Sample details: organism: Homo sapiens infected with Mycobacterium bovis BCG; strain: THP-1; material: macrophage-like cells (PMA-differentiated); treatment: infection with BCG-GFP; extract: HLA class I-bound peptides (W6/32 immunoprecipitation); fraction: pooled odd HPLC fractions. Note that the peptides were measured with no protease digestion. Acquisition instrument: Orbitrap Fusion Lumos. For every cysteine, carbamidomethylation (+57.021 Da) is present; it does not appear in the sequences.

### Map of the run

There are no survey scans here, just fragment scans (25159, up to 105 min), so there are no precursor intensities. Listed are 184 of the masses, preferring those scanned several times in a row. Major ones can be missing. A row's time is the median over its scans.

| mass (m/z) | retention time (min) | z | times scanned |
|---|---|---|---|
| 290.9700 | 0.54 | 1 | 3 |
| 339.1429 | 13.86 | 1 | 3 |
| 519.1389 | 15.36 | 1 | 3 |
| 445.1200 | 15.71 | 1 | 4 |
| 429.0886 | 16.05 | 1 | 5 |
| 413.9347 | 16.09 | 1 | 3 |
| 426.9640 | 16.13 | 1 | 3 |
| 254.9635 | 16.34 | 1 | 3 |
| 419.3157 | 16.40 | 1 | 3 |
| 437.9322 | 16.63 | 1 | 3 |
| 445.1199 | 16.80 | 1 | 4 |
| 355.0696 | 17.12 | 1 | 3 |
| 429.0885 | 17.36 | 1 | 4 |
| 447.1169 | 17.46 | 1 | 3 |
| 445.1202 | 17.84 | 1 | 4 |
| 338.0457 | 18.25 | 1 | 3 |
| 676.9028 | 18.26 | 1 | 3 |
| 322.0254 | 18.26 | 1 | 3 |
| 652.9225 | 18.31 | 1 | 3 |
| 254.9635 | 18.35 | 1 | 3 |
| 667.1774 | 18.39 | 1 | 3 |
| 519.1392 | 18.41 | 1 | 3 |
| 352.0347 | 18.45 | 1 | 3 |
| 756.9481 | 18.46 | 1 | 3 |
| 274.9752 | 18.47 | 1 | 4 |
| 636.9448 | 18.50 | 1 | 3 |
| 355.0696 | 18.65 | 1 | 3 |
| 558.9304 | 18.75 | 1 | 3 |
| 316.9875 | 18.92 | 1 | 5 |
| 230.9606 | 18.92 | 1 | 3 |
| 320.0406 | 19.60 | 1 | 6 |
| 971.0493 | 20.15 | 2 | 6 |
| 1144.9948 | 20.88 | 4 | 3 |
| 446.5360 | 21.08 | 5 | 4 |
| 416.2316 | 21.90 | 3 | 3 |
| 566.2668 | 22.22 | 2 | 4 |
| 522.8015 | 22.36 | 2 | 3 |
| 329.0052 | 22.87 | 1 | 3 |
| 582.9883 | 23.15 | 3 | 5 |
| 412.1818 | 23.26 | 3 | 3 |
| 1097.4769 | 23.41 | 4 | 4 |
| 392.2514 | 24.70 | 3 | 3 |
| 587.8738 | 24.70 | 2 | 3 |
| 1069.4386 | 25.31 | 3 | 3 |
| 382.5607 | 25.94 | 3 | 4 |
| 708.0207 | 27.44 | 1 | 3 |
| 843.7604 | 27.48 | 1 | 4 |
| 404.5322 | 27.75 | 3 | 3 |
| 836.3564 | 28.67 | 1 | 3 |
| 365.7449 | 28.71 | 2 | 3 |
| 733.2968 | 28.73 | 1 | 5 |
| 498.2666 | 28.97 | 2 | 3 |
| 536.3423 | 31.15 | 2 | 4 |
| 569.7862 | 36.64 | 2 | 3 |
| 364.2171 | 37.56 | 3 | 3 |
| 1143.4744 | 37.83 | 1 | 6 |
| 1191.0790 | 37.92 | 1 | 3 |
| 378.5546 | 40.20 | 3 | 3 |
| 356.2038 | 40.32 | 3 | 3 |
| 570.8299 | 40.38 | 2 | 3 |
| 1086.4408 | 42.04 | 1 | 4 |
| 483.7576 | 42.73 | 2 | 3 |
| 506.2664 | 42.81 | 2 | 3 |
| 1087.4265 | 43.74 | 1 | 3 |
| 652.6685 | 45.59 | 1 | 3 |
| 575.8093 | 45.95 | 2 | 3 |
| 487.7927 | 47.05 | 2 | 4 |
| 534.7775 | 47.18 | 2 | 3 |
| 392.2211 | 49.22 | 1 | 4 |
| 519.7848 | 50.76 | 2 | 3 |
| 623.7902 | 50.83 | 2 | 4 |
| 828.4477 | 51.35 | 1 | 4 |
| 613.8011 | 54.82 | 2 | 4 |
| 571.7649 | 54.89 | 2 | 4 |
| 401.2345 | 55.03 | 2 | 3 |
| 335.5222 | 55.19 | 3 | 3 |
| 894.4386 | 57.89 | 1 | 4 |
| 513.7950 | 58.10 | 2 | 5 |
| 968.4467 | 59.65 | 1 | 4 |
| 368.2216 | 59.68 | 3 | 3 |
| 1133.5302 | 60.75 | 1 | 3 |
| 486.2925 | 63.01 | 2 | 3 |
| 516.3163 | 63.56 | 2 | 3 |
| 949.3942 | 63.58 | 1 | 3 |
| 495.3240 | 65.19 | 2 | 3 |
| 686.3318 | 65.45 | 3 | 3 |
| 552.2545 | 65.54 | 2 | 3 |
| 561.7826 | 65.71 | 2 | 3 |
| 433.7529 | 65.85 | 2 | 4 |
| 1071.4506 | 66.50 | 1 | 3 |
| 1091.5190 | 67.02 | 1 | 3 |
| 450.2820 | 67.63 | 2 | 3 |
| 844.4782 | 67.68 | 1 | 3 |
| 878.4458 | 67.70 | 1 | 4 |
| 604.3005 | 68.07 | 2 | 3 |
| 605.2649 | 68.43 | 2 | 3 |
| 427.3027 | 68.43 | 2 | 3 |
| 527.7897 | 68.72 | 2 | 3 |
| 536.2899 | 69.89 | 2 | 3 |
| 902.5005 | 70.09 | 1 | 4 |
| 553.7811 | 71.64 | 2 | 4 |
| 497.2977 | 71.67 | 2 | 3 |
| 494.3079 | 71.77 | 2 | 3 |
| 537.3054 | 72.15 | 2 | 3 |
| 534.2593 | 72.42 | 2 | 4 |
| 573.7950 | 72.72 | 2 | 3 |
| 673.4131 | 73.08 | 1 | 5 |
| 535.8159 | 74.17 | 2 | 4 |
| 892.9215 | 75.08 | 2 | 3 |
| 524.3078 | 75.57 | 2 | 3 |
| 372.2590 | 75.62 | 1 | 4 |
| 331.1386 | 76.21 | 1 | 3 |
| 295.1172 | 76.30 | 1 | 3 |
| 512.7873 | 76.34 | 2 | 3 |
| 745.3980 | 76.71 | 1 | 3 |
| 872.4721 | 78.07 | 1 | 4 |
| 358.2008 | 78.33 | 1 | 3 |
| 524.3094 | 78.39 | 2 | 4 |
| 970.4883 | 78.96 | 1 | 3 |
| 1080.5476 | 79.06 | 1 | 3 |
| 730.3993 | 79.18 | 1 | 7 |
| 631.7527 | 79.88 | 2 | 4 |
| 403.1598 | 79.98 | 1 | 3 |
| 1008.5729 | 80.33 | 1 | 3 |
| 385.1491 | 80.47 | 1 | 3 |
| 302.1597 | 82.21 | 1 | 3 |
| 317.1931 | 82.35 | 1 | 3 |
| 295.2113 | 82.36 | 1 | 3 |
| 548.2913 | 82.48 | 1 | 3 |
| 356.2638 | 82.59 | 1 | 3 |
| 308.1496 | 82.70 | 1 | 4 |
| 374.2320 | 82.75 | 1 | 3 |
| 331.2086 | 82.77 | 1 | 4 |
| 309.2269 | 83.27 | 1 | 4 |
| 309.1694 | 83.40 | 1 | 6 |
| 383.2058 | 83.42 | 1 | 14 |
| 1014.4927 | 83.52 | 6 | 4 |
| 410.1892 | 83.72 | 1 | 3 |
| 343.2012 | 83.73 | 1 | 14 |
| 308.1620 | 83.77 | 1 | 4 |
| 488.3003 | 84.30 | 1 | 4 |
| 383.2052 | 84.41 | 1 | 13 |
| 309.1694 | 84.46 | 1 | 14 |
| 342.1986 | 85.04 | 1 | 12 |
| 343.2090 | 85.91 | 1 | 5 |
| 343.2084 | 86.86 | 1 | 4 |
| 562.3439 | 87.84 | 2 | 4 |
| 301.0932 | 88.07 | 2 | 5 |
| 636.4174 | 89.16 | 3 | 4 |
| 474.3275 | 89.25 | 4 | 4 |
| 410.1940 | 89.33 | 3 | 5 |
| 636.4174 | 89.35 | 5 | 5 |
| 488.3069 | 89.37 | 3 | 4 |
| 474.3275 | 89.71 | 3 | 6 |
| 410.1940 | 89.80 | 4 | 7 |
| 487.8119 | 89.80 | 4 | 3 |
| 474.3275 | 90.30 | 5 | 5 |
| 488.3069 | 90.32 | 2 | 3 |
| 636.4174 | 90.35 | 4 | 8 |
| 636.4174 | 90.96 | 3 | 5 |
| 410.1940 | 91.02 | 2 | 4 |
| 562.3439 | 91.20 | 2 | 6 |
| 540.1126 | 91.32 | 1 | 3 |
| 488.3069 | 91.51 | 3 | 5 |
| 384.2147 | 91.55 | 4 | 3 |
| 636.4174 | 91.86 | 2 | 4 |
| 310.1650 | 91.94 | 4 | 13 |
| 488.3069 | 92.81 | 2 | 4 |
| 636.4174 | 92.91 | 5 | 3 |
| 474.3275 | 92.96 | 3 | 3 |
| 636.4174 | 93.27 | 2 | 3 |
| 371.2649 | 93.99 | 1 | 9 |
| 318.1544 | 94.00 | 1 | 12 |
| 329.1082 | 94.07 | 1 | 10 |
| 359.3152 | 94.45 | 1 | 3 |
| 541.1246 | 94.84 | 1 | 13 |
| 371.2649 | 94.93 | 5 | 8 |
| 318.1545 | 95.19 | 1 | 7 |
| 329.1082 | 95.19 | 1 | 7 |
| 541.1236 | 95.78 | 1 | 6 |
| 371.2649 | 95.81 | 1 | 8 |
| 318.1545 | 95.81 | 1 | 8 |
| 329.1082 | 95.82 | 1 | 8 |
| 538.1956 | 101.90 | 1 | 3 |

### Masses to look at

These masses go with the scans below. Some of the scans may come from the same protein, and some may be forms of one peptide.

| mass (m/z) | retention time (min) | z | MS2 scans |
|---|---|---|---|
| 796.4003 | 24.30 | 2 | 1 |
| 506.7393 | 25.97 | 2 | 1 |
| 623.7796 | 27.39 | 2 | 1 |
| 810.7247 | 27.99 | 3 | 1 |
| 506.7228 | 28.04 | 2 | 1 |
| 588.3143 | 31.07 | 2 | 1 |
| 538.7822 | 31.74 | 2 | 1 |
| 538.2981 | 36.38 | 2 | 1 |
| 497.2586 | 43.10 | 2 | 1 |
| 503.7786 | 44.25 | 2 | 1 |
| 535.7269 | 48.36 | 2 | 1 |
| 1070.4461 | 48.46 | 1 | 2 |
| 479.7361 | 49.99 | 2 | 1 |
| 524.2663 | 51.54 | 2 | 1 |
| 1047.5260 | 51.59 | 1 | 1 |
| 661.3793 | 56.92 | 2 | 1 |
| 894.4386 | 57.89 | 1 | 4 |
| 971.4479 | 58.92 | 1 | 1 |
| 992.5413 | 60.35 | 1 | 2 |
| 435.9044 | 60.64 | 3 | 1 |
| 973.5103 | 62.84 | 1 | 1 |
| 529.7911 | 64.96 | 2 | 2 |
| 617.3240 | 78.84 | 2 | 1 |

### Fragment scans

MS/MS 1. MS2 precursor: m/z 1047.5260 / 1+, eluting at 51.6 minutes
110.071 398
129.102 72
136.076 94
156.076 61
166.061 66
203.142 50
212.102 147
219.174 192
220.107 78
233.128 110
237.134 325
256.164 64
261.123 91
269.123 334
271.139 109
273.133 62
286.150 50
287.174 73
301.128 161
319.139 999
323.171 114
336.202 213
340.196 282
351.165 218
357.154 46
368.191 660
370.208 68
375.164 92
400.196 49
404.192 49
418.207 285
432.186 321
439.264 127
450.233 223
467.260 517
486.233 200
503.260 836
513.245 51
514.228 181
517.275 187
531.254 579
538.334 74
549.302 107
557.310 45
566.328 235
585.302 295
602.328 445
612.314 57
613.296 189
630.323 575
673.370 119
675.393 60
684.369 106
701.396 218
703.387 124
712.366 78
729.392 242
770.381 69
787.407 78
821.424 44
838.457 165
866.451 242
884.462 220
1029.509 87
Peak annotations: 110.071 H immonium, 136.076 Y immonium, 212.102 PN internal, 233.128 a2, 237.134 VH internal, 256.164 GVV internal, 261.123 b2, 269.123 PNG internal, 271.139 NGV internal, 301.128 y2-18, 319.139 y2, 336.202 VVH internal, 368.191 PNGV internal, 370.208 NGVV internal, 375.164 b3, 400.196 y3-18, 404.192 a4, 418.207 y3, 432.186 b4, 467.260 PNGVV internal, 503.260 a5, 513.245 b5-18, 514.228 b5-17, 517.275 y4, 531.254 b5, 566.328 PNGVVV internal, 602.328 a6, 612.314 b6-18, 613.296 b6-17, 630.323 b6, 673.370 y6, 701.396 a7, 712.366 b7-17, 729.392 b7, 770.381 y7-17, 787.407 y7, 838.457 a8, 866.451 b8, 884.462 y8, 1029.509 parent-18
Best hit: YPNGVVVHY
Assignment confidence: very high, 99%
From: Vam6/Vps39-like protein (VPS39, Q96JC1, Homo sapiens)

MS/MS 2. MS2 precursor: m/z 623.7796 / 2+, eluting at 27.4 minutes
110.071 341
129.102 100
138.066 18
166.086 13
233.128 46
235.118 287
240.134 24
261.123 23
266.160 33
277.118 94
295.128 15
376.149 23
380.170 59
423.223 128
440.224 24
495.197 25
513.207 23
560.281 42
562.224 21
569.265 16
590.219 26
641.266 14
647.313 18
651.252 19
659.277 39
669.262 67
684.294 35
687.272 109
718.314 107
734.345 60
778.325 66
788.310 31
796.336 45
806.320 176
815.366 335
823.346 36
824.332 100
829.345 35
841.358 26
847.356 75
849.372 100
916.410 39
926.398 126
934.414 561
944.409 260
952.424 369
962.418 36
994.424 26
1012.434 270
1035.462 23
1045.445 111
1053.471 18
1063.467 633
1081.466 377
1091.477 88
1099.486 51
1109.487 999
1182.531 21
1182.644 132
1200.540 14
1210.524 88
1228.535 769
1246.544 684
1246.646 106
Peak annotations: 110.071 H immonium, 166.086 y1, 233.128 PY-28 internal, 235.118 b2, 261.123 PY internal, 266.160 HK internal, 277.118 y2-18, 295.128 y2, 376.149 PYD internal, 380.170 b3-18, 423.223 y3, 440.224 SSHK internal, 495.197 b4-18, 513.207 b4, 560.281 y4, 647.313 y5, 659.277 a6, 669.262 b6-18, 687.272 b6, 734.345 y6, 796.336 a7, 806.320 b7-18, 824.332 b7, 849.372 y7, 934.414 b8-18, 952.424 b8, 994.424 y8-18, 1012.434 y8, 1053.471 a9, 1081.466 b9, 1091.477 y9-18, 1109.487 y9, 1246.544 parent
Best hit: HPYDSSHKEF
Assignment confidence: very high, 99%
From: NFX1-type zinc finger-containing protein 1 (ZNFX1, Q9P2E3, Homo sapiens)

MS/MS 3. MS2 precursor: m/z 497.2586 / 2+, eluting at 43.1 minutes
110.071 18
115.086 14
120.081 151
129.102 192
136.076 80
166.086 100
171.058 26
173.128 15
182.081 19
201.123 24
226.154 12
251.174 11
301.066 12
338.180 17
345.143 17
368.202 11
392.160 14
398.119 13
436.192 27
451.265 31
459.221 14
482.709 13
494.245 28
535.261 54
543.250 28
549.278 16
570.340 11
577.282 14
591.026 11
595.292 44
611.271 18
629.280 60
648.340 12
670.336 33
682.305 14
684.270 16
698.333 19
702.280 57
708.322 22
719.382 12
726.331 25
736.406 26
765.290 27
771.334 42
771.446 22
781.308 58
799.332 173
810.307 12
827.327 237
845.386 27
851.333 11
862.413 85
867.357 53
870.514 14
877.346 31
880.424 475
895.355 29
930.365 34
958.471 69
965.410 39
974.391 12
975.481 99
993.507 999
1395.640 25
Peak annotations: no assignments
Best hit: unidentified

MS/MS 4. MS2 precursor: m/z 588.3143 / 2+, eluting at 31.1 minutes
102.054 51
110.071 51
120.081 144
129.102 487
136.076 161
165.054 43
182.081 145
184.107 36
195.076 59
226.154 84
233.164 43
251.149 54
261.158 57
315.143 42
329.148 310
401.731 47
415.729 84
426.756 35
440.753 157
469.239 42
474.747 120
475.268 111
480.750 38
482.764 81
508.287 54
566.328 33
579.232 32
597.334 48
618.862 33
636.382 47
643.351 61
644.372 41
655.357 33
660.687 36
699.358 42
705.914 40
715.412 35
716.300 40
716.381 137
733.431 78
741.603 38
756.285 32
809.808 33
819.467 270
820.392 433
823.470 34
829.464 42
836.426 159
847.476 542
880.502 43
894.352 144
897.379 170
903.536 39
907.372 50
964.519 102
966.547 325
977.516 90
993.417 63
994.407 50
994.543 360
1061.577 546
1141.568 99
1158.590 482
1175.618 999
Peak annotations: 102.054 E immonium, 110.071 H immonium, 120.081 F immonium, 136.076 Y immonium, 182.081 y1, 184.107 a2, 195.076 b2-17, 329.148 y2, 415.729 b7-17(2+), 469.239 b4, 482.764 y7(2+), 508.287 EKHI internal, 597.334 b5, 716.381 b6-18, 733.431 PKEKHI internal, 829.464 b7-18, 836.426 y6, 847.476 b7, 964.519 y7, 966.547 a8, 977.516 b8-17, 994.543 b8, 1061.577 y8, 1175.618 parent
Best hit: NPKEKHIFY
Assignment confidence: very high, 99%
From: DNA excision repair protein ERCC-6-like 2 (ERCC6L2, Q5T890, Homo sapiens)

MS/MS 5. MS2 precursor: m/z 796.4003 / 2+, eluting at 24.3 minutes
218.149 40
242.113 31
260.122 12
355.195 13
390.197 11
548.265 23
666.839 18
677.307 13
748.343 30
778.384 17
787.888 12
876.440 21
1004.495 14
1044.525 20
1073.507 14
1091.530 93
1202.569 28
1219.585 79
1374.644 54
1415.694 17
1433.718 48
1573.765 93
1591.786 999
Peak annotations: 218.149 y2, 242.113 b3-18, 260.122 b3, 355.195 b4-18, 390.197 y4, 548.265 y6, 666.839 y13(2+), 677.307 y7, 748.343 y8, 787.888 parent-17(2+), 876.440 y9, 1004.495 y10, 1044.525 b10, 1091.530 y11, 1202.569 y12-17, 1219.585 y12, 1374.644 b14, 1415.694 y14-18, 1433.718 y14, 1591.786 parent
Best hit: ASTLQSQKAEGTGDAK
Assignment confidence: very high, 99%
From: High mobility group nucleosome-binding domain-containing protein 4 (HMGN4, O00479, Homo sapiens)

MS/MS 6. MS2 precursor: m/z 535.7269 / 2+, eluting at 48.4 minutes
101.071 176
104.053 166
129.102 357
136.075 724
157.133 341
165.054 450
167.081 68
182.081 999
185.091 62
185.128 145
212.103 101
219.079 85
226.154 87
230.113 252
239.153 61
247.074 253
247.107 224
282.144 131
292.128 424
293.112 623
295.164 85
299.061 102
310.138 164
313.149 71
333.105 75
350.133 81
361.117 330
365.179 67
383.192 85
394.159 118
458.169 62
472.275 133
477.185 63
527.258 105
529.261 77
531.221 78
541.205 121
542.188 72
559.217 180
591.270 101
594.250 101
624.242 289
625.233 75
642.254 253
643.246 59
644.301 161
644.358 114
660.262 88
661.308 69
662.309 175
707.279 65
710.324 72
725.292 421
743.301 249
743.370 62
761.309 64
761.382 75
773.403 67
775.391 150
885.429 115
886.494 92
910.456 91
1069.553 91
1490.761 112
Peak annotations: 101.071 Q immonium, 104.053 M immonium, 136.075 Y immonium, 182.081 y1, 212.103 NP internal, 219.079 a2, 230.113 TQ internal, 247.074 b2, 292.128 y2-18, 293.112 y2-17, 310.138 y2, 313.149 NPT internal, 361.117 b3, 394.159 y3-17, 458.169 b4, 529.261 PTTTQ internal, 531.221 a5, 541.205 b5-18, 542.188 b5-17, 559.217 b5, 642.254 b6-18, 660.262 b6, 743.301 b7-18, 761.309 b7
Best hit: MDNPTTTQY
Assignment confidence: very high, 99%
From: Dynein light chain roadblock-type 1 (DYNLRB1, Q9NP97, Homo sapiens)

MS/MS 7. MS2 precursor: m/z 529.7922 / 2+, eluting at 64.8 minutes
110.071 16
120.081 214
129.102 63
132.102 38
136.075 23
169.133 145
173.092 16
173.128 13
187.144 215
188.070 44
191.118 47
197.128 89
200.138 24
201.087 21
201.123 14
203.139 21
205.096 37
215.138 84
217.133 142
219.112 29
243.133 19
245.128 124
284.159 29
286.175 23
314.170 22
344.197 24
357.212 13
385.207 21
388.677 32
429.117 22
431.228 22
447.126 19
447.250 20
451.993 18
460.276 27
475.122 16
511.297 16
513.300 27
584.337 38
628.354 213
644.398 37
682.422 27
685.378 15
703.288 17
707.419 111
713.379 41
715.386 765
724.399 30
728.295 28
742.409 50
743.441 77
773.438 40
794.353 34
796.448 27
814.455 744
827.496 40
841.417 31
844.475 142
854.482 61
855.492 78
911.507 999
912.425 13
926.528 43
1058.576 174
Peak annotations: 120.081 F immonium, 169.133 PV-28 internal, 197.128 PV internal, 205.096 y1, 217.133 a2, 245.128 b2, 284.159 PVS internal, 344.197 b3, 431.228 b4, 447.250 y8-18(2+), 628.354 y5, 715.386 y6, 796.448 y7-18, 814.455 y7, 854.482 b8, 911.507 y8, 1058.576 parent
Best hit: FPVSPRAVW
Assignment confidence: high, 95%
From: Protein O-mannosyl-transferase TMTC1 (TMTC1, Q8IUR5, Homo sapiens)

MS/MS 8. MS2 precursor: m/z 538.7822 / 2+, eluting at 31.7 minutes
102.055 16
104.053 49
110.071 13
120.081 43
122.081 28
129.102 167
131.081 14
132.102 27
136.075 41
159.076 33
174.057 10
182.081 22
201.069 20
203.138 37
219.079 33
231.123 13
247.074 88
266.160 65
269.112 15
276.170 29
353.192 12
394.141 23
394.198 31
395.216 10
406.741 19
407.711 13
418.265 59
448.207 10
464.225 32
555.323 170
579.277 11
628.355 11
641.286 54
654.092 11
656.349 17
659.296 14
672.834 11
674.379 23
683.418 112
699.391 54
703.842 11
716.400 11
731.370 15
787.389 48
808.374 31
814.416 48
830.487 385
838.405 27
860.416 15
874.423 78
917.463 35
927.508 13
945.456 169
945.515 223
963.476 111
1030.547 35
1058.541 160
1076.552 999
Peak annotations: 104.053 M immonium, 110.071 H immonium, 120.081 F immonium, 131.081 SA-28 internal, 132.102 y1, 159.076 SA internal, 203.138 y2, 219.079 a2, 247.074 b2, 266.160 KH internal, 276.170 FK internal, 353.192 HKS internal, 394.141 b3, 394.198 b6(2+), 406.741 y7-18(2+), 418.265 y4, 464.225 b8-18(2+), 555.323 y5, 641.286 b5-18, 659.296 b5, 683.418 y6, 787.389 b6, 830.487 y7, 874.423 b7, 917.463 a8, 927.508 y8-18, 945.456 b8, 945.515 y8, 1076.552 parent
Best hit: MDFKHKSAL
Assignment confidence: very high, 99%
From: Zinc finger and BTB domain-containing protein 6 (ZBTB6, Q15916, Homo sapiens)

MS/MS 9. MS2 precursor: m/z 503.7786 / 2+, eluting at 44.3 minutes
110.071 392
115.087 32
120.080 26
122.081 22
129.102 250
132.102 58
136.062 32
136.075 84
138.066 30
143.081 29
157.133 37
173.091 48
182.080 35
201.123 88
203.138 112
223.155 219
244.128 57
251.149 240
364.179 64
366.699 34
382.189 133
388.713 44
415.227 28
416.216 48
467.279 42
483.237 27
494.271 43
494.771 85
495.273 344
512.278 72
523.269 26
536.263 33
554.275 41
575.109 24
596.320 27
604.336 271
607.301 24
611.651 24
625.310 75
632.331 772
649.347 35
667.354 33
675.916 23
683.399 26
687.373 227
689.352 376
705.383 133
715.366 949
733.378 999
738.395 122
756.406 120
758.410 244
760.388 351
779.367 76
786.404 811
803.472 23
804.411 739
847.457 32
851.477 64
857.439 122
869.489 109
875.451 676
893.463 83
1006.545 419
Peak annotations: 110.071 H immonium, 115.087 AA-28 internal, 132.102 y1, 143.081 AA internal, 173.091 TA internal, 203.138 y2, 223.155 a2, 244.128 TAA internal, 251.149 b2, 364.179 b3-18, 382.189 b3, 467.279 a4, 483.237 MLHT internal, 494.271 y5-18, 494.771 parent-18(2+), 495.273 b4, 512.278 y5, 604.336 a5, 632.331 b5, 705.383 a6, 715.366 b6-18, 733.378 b6, 738.395 y7-18, 756.406 y7, 786.404 b7-18, 804.411 b7, 847.457 a8, 851.477 y8-18, 857.439 b8-18, 869.489 y8, 875.451 b8, 1006.545 parent
Best hit: HLMLHTAAL
Assignment confidence: very high, 99%
From: Polyhomeotic-like protein 3 (PHC3, Q8NDX5, Homo sapiens)

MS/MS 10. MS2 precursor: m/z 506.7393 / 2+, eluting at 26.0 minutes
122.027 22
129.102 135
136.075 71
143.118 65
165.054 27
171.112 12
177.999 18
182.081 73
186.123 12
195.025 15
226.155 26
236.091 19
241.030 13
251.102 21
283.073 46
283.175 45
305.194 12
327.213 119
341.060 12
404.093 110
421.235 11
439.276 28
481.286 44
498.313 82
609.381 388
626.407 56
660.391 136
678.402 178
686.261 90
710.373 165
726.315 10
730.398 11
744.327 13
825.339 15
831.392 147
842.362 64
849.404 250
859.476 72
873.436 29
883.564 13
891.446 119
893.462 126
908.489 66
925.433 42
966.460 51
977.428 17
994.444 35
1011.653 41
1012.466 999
Peak annotations: no assignments
Best hit: not identified

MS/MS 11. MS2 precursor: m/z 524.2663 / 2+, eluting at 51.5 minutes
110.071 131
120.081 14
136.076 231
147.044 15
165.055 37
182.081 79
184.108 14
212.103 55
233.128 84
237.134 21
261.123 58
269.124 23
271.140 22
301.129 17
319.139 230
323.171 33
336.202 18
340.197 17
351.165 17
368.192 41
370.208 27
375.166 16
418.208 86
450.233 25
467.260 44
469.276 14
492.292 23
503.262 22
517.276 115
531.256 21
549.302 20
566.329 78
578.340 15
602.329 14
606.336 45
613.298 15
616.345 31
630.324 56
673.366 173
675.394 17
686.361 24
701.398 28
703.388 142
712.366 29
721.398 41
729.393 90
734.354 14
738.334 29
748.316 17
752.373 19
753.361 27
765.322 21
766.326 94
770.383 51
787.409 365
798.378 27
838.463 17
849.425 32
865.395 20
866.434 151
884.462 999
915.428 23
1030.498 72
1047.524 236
Same neutral mass as scan 1, in a different charge state and at about the same time. The peaks in common include that scan's b6, b7, y2, y3, y4, y6, y7 and y8.
Peak annotations: 110.071 H immonium, 136.076 Y immonium, 182.081 y1, 184.108 PN-28 internal, 212.103 PN internal, 233.128 a2, 237.134 VH internal, 261.123 b2, 269.124 PNG internal, 271.140 NGV internal, 301.129 y2-18, 319.139 y2, 336.202 VVH internal, 368.192 PNGV internal, 370.208 NGVV internal, 375.166 b3, 418.208 y3, 467.260 PNGVV internal, 503.262 a5, 517.276 y4, 531.256 b5, 566.329 PNGVVV internal, 602.329 a6, 613.298 b6-17, 616.345 y5, 630.324 b6, 673.366 y6, 701.398 a7, 712.366 b7-17, 729.393 b7, 770.383 y7-17, 787.409 y7, 849.425 b8-17, 884.462 y8, 1047.524 parent
Best hit: YPNGVVVHY
Assignment confidence: very high, 99%
From: Vam6/Vps39-like protein (VPS39, Q96JC1, Homo sapiens)

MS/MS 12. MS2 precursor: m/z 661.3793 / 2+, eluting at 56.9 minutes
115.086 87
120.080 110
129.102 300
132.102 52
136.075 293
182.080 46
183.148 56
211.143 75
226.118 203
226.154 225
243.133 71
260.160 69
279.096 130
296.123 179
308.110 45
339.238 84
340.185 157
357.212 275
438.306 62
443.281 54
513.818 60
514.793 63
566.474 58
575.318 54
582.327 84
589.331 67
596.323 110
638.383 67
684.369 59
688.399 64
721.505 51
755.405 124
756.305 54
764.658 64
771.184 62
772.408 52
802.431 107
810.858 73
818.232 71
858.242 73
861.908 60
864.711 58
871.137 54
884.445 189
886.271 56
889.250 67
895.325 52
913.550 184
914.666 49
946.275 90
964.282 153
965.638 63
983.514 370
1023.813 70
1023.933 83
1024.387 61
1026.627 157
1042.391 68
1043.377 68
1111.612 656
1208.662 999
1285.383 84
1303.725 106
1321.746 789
Peak annotations: 120.080 F immonium, 136.075 Y immonium, 182.080 y1, 183.148 a2, 211.143 b2, 226.154 PK internal, 279.096 y2-17, 296.123 y2, 339.238 b3, 357.212 KVE internal, 438.306 b4, 513.818 b9(2+), 596.323 y10-17(2+), 638.383 b6, 684.369 y5, 755.405 y6, 884.445 y7, 913.550 b8, 983.514 y8, 1026.627 b9, 1111.612 y9, 1208.662 y10, 1321.746 parent
Best hit: LPKVEAKFINY
Assignment confidence: very high, 99%
From: Nucleophosmin (NPM1, P06748, Homo sapiens)

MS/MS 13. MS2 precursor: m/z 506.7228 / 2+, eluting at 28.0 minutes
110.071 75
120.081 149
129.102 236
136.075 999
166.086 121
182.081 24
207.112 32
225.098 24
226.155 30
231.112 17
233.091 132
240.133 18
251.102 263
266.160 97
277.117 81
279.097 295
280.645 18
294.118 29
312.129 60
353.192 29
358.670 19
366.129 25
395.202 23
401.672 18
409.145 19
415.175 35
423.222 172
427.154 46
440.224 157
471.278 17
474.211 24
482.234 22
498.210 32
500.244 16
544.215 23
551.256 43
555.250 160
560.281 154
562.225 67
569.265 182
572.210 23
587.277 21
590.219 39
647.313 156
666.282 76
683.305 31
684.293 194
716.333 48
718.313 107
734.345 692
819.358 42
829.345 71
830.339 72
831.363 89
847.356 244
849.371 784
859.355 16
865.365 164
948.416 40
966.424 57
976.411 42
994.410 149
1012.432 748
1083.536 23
Against scan 2, this peptide measures about 234.11 Da lighter. Recurring here: scan 2's y1, y3, y4, y5, y6 and y7. Moved by the same mass: that scan's b4 to 279.097 (b2 here), b7 to 590.219 (b5 here), b8 to 718.313 (b6 here), b9 to 847.356 (b7 here).
Peak annotations: 110.071 H immonium, 120.081 F immonium, 136.075 Y immonium, 166.086 y1, 225.098 SH internal, 251.102 a2, 266.160 HK internal, 277.117 y2-18, 279.097 b2, 280.645 y4(2+), 294.118 SSH-18 internal, 312.129 SSH internal, 353.192 SHK internal, 358.670 y6-18(2+), 366.129 b3, 395.202 HKE internal, 415.175 b7-18(2+), 423.222 y3, 427.154 DSSH internal, 440.224 SSHK internal, 482.234 SHKE internal, 498.210 parent-17(2+), 560.281 y4, 562.225 a5, 572.210 b5-18, 590.219 b5, 647.313 y5, 716.333 y6-18, 718.313 b6, 734.345 y6, 819.358 a7, 829.345 b7-18, 831.363 y7-18, 847.356 b7, 849.371 y7, 1012.432 parent
Best hit: YDSSHKEF
Assignment confidence: very high, 99%
From: NFX1-type zinc finger-containing protein 1 (ZNFX1, Q9P2E3, Homo sapiens)

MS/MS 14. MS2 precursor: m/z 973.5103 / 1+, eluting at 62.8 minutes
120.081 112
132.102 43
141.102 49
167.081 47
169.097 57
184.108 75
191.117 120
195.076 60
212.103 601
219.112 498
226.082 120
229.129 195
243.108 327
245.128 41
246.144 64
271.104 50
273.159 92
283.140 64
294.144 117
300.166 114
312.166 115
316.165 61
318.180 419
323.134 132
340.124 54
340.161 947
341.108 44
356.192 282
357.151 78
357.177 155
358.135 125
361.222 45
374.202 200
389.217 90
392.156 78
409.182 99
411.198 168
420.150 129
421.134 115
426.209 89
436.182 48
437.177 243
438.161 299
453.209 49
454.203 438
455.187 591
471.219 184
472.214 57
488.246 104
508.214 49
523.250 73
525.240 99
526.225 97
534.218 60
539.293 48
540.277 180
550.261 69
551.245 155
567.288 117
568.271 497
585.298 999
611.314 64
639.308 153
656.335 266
Peak annotations: 120.081 F immonium, 132.102 y1, 191.117 a2, 219.112 b2, 246.144 y2, 283.140 APN internal, 318.180 b3, 340.161 PNQ internal, 356.192 y3-18, 357.151 NQN internal, 361.222 a4, 374.202 y3, 389.217 b4, 411.198 APNQ internal, 454.203 PNQN internal, 471.219 y4-17, 488.246 y4, 568.271 y5-17, 585.298 y5, 639.308 y6-17, 656.335 y6
Best hit: FAVAPNQNL
Assignment confidence: very high, 99%
From: Collagen alpha-2(VI) chain (COL6A2, P12110, Homo sapiens)

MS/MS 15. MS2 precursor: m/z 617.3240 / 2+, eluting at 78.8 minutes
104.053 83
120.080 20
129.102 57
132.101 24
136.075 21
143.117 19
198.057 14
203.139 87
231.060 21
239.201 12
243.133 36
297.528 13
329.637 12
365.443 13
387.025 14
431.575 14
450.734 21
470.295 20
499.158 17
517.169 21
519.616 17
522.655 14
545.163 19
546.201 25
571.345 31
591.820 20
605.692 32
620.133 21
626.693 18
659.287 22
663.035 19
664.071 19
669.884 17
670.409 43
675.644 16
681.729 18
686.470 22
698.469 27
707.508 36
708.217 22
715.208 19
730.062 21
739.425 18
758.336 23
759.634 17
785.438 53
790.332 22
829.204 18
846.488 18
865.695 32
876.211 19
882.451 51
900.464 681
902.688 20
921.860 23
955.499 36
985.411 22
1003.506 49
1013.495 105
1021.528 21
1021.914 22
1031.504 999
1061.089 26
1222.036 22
Peak annotations: 104.053 M immonium, 203.139 y2, 231.060 DD internal, 450.734 b8(2+), 470.295 b4, 571.345 b5, 670.409 b6, 785.438 b7, 882.451 b8-18, 900.464 b8, 1003.506 a9, 1013.495 b9-18, 1031.504 b9
Best hit: KLLDTVDDMLA
Assignment confidence: very high, 99%
From: EH domain-containing protein 1 (EHD1, Q9H4M9, Homo sapiens)

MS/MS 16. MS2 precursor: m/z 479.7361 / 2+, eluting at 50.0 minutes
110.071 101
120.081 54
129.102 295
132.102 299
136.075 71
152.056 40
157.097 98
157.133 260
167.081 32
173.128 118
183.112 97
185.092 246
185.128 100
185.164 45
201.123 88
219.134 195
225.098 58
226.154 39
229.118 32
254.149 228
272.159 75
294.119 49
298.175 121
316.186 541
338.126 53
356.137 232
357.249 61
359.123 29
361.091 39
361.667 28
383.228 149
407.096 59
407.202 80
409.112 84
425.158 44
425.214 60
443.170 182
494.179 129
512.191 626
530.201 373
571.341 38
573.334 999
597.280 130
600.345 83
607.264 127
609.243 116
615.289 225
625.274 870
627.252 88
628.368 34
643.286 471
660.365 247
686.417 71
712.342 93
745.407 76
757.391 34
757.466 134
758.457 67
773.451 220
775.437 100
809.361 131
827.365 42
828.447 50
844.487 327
Peak annotations: 110.071 H immonium, 132.102 y1, 157.097 PS-28 internal, 167.081 PS-18 internal, 185.092 PS internal, 201.123 y2-18, 219.134 y2, 225.098 HS internal, 298.175 y3-18, 316.186 y3, 338.126 b3-18, 356.137 b3, 361.667 b7-18(2+), 425.158 b4-18, 425.214 HSSI internal, 443.170 b4, 512.191 b5-18, 530.201 b5, 615.289 a6, 625.274 b6-18, 643.286 b6, 809.361 b8-18, 827.365 b8
Best hit: SMHSSIPSI
Assignment confidence: very high, 99%
From: Polyhomeotic-like protein 3 (PHC3, Q8NDX5, Homo sapiens)

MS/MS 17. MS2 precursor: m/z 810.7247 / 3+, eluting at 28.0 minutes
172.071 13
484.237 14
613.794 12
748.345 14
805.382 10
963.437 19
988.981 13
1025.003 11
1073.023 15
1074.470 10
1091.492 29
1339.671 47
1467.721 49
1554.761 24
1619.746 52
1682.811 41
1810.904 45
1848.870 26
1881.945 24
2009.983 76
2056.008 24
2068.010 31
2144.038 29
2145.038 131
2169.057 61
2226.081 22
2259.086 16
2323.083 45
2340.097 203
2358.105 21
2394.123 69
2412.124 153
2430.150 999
Peak annotations: 172.071 b2, 484.237 b9(2+), 613.794 b12(2+), 748.345 y8, 963.437 y10, 988.981 y19(2+), 1073.023 y21(2+), 1074.470 y11-17, 1091.492 y11, 1339.671 b13, 1467.721 b14, 1554.761 b15, 1682.811 b16, 1810.904 b17, 1848.870 y18, 1881.945 b18, 2068.010 b20, 2145.038 y21, 2169.057 b21, 2226.081 b22, 2259.086 y22, 2323.083 b23-18, 2430.150 parent
Best hit: GNNPAKNRDASTLQSQKAEGTGDA
Assignment confidence: very high, 99%
From: High mobility group nucleosome-binding domain-containing protein 4 (HMGN4, O00479, Homo sapiens)

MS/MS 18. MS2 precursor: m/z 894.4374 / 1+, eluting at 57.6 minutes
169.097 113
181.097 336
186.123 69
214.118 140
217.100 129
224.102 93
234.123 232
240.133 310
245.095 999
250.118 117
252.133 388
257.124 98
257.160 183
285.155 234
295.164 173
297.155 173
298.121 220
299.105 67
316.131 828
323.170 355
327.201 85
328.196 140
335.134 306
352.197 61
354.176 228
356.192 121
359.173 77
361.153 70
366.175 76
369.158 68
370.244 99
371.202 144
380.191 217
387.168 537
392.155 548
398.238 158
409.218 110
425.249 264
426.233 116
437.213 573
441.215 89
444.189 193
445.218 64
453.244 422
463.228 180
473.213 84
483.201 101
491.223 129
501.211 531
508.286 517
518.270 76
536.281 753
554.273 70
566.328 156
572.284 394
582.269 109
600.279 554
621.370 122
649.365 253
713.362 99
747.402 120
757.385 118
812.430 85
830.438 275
Peak annotations: 181.097 b2-64, 214.118 GGV internal, 217.100 a2, 240.133 PAA internal, 245.095 b2, 252.133 b3-64, 257.124 AAGG internal, 285.155 AGGV internal, 295.164 y2, 297.155 PAAG internal, 316.131 b3, 323.170 b4-64, 327.201 GGVL internal, 354.176 PAAGG internal, 359.173 a4, 369.158 b4-18, 380.191 b5-64, 387.168 b4, 437.213 b6-64, 444.189 b5, 453.244 PAAGGV internal, 473.213 a6, 483.201 b6-18, 501.211 b6, 536.281 b7-64, 572.284 a7, 582.269 b7-18, 600.279 b7, 649.365 b8-64, 713.362 b8, 747.402 y8, 830.438 parent-64
Best hit: M[+15.9949]PAAGGVLY
Assignment confidence: very high, 99%
From: Hepatocyte growth factor-regulated tyrosine kinase substrate (HGS, O14964, Homo sapiens)

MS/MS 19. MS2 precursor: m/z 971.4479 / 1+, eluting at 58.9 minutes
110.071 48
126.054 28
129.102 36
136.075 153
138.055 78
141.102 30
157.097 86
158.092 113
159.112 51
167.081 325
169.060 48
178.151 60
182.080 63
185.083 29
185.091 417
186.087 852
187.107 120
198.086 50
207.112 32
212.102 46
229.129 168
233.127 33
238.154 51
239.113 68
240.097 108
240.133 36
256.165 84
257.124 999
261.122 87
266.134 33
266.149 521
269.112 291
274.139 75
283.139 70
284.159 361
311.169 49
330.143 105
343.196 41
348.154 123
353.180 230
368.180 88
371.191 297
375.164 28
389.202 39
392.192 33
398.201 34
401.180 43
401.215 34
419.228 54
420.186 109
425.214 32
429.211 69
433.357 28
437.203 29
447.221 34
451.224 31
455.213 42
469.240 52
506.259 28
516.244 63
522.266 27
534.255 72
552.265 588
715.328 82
Peak annotations: 136.075 Y immonium, 157.097 PS-28 internal, 158.092 a2, 159.112 SV-28 internal, 167.081 PS-18 internal, 182.080 y1, 185.091 PS internal, 186.087 b2, 187.107 SV internal, 229.129 a3, 233.127 YP-28 internal, 257.124 b3, 261.122 YP internal, 266.149 PSV-18 internal, 269.112 y2, 274.139 SVS internal, 284.159 PSV internal, 330.143 YPS-18 internal, 348.154 YPS internal, 368.180 y3, 371.191 PSVS internal, 392.192 a4, 420.186 b4, 437.203 y4-18, 447.221 YPSV internal, 455.213 y4, 534.255 y5-18, 552.265 y5, 715.328 y6
Best hit: NAAYPSVSY
Assignment confidence: very high, 99%
From: Protein transport protein Sec24B (SEC24B, O95487, Homo sapiens)

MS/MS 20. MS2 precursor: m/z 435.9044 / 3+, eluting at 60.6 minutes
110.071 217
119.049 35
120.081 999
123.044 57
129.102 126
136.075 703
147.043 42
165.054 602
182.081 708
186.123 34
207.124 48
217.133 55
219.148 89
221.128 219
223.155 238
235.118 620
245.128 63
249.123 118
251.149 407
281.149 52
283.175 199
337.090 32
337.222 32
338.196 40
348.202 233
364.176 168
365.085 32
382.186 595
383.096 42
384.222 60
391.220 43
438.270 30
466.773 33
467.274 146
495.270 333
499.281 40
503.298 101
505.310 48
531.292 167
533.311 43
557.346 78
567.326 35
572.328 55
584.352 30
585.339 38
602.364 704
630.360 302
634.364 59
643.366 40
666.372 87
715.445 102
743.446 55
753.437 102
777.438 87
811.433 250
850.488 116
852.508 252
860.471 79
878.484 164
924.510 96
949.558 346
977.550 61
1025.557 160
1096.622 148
Peak annotations: 110.071 H immonium, 120.081 F immonium, 136.075 Y immonium, 182.081 y1, 186.123 GK internal, 207.124 PH-28 internal, 217.133 a2, 221.128 TF-28 internal, 223.155 HL-28 internal, 235.118 PH internal, 245.128 b2, 249.123 TF internal, 251.149 HL internal, 281.149 y2, 283.175 PGK internal, 348.202 PHL internal, 364.176 b3-18, 382.186 b3, 384.222 PGKT internal, 467.274 a4, 495.270 b4, 531.292 y9(2+), 630.360 PGKTFV internal, 777.438 b7, 811.433 y7, 850.488 a8, 860.471 b8-18, 878.484 b8, 924.510 y8, 1025.557 b9
Best hit: FPHLPGKTFVY
Assignment confidence: very high, 99%
From: Deubiquitinating protein VCPIP1 (VCPIP1, Q96JH7, Homo sapiens)

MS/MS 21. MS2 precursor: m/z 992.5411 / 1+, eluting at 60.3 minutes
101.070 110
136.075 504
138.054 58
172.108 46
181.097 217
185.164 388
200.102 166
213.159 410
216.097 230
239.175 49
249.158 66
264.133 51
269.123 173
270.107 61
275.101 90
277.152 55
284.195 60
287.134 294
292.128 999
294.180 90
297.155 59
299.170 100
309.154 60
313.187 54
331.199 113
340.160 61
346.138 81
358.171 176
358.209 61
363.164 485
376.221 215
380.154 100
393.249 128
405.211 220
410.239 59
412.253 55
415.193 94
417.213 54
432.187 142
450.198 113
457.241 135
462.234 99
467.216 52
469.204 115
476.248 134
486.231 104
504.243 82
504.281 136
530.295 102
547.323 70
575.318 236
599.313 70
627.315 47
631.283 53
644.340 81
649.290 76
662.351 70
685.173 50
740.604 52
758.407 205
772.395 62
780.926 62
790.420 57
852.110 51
Peak annotations: 101.070 Q immonium, 136.075 Y immonium, 185.164 a2, 213.159 b2, 269.123 QAS-18 internal, 287.134 QAS internal, 313.187 y3-18, 331.199 y3, 358.171 ASQA internal, 363.164 YQA internal, 376.221 b3, 405.211 IYQ internal, 415.193 QASQ internal, 450.198 YQAS internal, 476.248 IYQA internal, 504.281 b4, 547.323 a5, 575.318 b5, 599.313 y6-18, 644.340 b6-18, 662.351 b6, 772.395 b7-18
Best hit: VIYQASQAL
Assignment confidence: very high, 99%
From: Anillin (ANLN, Q9NQW6, Homo sapiens)

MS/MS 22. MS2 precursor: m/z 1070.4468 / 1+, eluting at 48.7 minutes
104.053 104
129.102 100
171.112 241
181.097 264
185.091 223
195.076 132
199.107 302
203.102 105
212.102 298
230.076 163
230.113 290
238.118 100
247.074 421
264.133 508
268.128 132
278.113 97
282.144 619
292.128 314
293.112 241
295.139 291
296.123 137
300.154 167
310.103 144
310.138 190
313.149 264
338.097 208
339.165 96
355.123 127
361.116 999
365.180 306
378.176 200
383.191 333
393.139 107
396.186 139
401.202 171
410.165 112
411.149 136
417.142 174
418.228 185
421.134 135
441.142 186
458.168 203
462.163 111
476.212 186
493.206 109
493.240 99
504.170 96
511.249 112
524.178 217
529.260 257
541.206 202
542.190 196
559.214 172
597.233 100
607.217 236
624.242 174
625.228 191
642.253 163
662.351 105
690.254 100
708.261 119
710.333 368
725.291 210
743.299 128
Same neutral mass as scan 6, at another charge and at about the same time. Recurring here: that scan's b2, b3, b4, b5 and y2.
Peak annotations: 104.053 M immonium, 247.074 b2, 282.144 PTT-18 internal, 292.128 y2-18, 295.139 NPT-18 internal, 300.154 PTT internal, 310.138 y2, 313.149 NPT internal, 361.116 b3, 401.202 PTTT internal, 441.142 b4-17, 458.168 b4, 529.260 PTTTQ internal, 541.206 b5-18, 542.190 b5-17, 559.214 b5, 642.253 b6-18, 710.333 y6, 743.299 b7-18
Best hit: MDNPTTTQY
Assignment confidence: very high, 99%
From: Dynein light chain roadblock-type 1 (DYNLRB1, Q9NP97, Homo sapiens)

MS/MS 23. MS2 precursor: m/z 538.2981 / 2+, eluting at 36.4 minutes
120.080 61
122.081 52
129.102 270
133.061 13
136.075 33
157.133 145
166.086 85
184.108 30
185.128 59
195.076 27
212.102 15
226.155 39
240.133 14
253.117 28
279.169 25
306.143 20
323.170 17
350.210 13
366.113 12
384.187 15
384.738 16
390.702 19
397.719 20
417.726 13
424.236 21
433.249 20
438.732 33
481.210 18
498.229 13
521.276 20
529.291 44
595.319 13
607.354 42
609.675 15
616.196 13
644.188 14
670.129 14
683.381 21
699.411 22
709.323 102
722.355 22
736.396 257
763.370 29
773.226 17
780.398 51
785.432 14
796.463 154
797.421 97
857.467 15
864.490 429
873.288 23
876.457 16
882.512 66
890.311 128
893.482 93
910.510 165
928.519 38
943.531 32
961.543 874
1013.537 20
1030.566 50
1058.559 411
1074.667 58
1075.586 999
Peak annotations: 120.080 F immonium, 157.133 AL-28 internal, 166.086 y1, 184.108 a2, 185.128 AL internal, 195.076 b2-17, 212.102 b2, 226.155 PK internal, 279.169 y2, 323.170 b3-17, 350.210 y3, 390.702 b7-17(2+), 424.236 y7-17(2+), 529.291 parent-18(2+), 607.354 y5, 683.381 PKERTA internal, 736.396 y6, 780.398 b7-17, 797.421 b7, 864.490 y7, 882.512 a8, 893.482 b8-17, 910.510 b8, 943.531 y8-18, 961.543 y8, 1075.586 parent
Best hit: NPKERTALF
Assignment confidence: very high, 99%
From: Structural maintenance of chromosomes protein 1A (SMC1A, Q14683, Homo sapiens)

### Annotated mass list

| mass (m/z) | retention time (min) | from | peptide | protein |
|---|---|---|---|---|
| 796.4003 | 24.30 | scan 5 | ASTLQSQKAEGTGDAK | HMGN4 |
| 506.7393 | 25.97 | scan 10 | no label | - |
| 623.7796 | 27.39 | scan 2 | HPYDSSHKEF | ZNFX1 |
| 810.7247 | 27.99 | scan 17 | GNNPAKNRDASTLQSQKAEGTGDA | HMGN4 |
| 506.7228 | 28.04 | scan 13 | YDSSHKEF | ZNFX1 |
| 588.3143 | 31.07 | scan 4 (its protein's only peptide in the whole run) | NPKEKHIFY | ERCC6L2 (rests on one peptide) |
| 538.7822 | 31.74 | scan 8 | MDFKHKSAL | ZBTB6 |
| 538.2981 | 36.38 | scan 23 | NPKERTALF | SMC1A |
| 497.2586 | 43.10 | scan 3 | no label | - |
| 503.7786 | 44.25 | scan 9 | HLMLHTAAL | PHC3 |
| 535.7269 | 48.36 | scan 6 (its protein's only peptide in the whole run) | MDNPTTTQY | DYNLRB1 (rests on one peptide) |
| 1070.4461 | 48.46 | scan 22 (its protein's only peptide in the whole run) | MDNPTTTQY | DYNLRB1 (rests on one peptide) |
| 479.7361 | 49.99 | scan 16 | SMHSSIPSI | PHC3 |
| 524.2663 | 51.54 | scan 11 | YPNGVVVHY | VPS39 |
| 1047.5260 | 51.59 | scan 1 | YPNGVVVHY | VPS39 |
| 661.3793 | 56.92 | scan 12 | LPKVEAKFINY | NPM1 |
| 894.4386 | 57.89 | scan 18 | M[+15.9949]PAAGGVLY | HGS |
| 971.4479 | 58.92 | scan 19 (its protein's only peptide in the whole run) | NAAYPSVSY | SEC24B (rests on one peptide) |
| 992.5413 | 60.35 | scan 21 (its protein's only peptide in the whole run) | VIYQASQAL | ANLN (rests on one peptide) |
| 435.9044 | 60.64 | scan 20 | FPHLPGKTFVY | VCPIP1 |
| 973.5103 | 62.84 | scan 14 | FAVAPNQNL | COL6A2 |
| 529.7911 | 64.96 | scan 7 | FPVSPRAVW | TMTC1 |
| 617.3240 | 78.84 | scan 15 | KLLDTVDDMLA | EHD1 |

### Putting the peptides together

- Scans 2 and 13: 2 peptides of NFX1-type zinc finger-containing protein 1 (ZNFX1, Q9P2E3, Homo sapiens). These scans cover residues 1307-1316 of its 1918 residues.
- Scans 5 and 17: 2 peptides of High mobility group nucleosome-binding domain-containing protein 4 (HMGN4, O00479, Homo sapiens). These scans cover residues 66-90 of its 90 residues.
- Scans 9 and 16: 2 peptides of Polyhomeotic-like protein 3 (PHC3, Q8NDX5, Homo sapiens). These scans cover residues 75-83 and 680-688 of its 983 residues.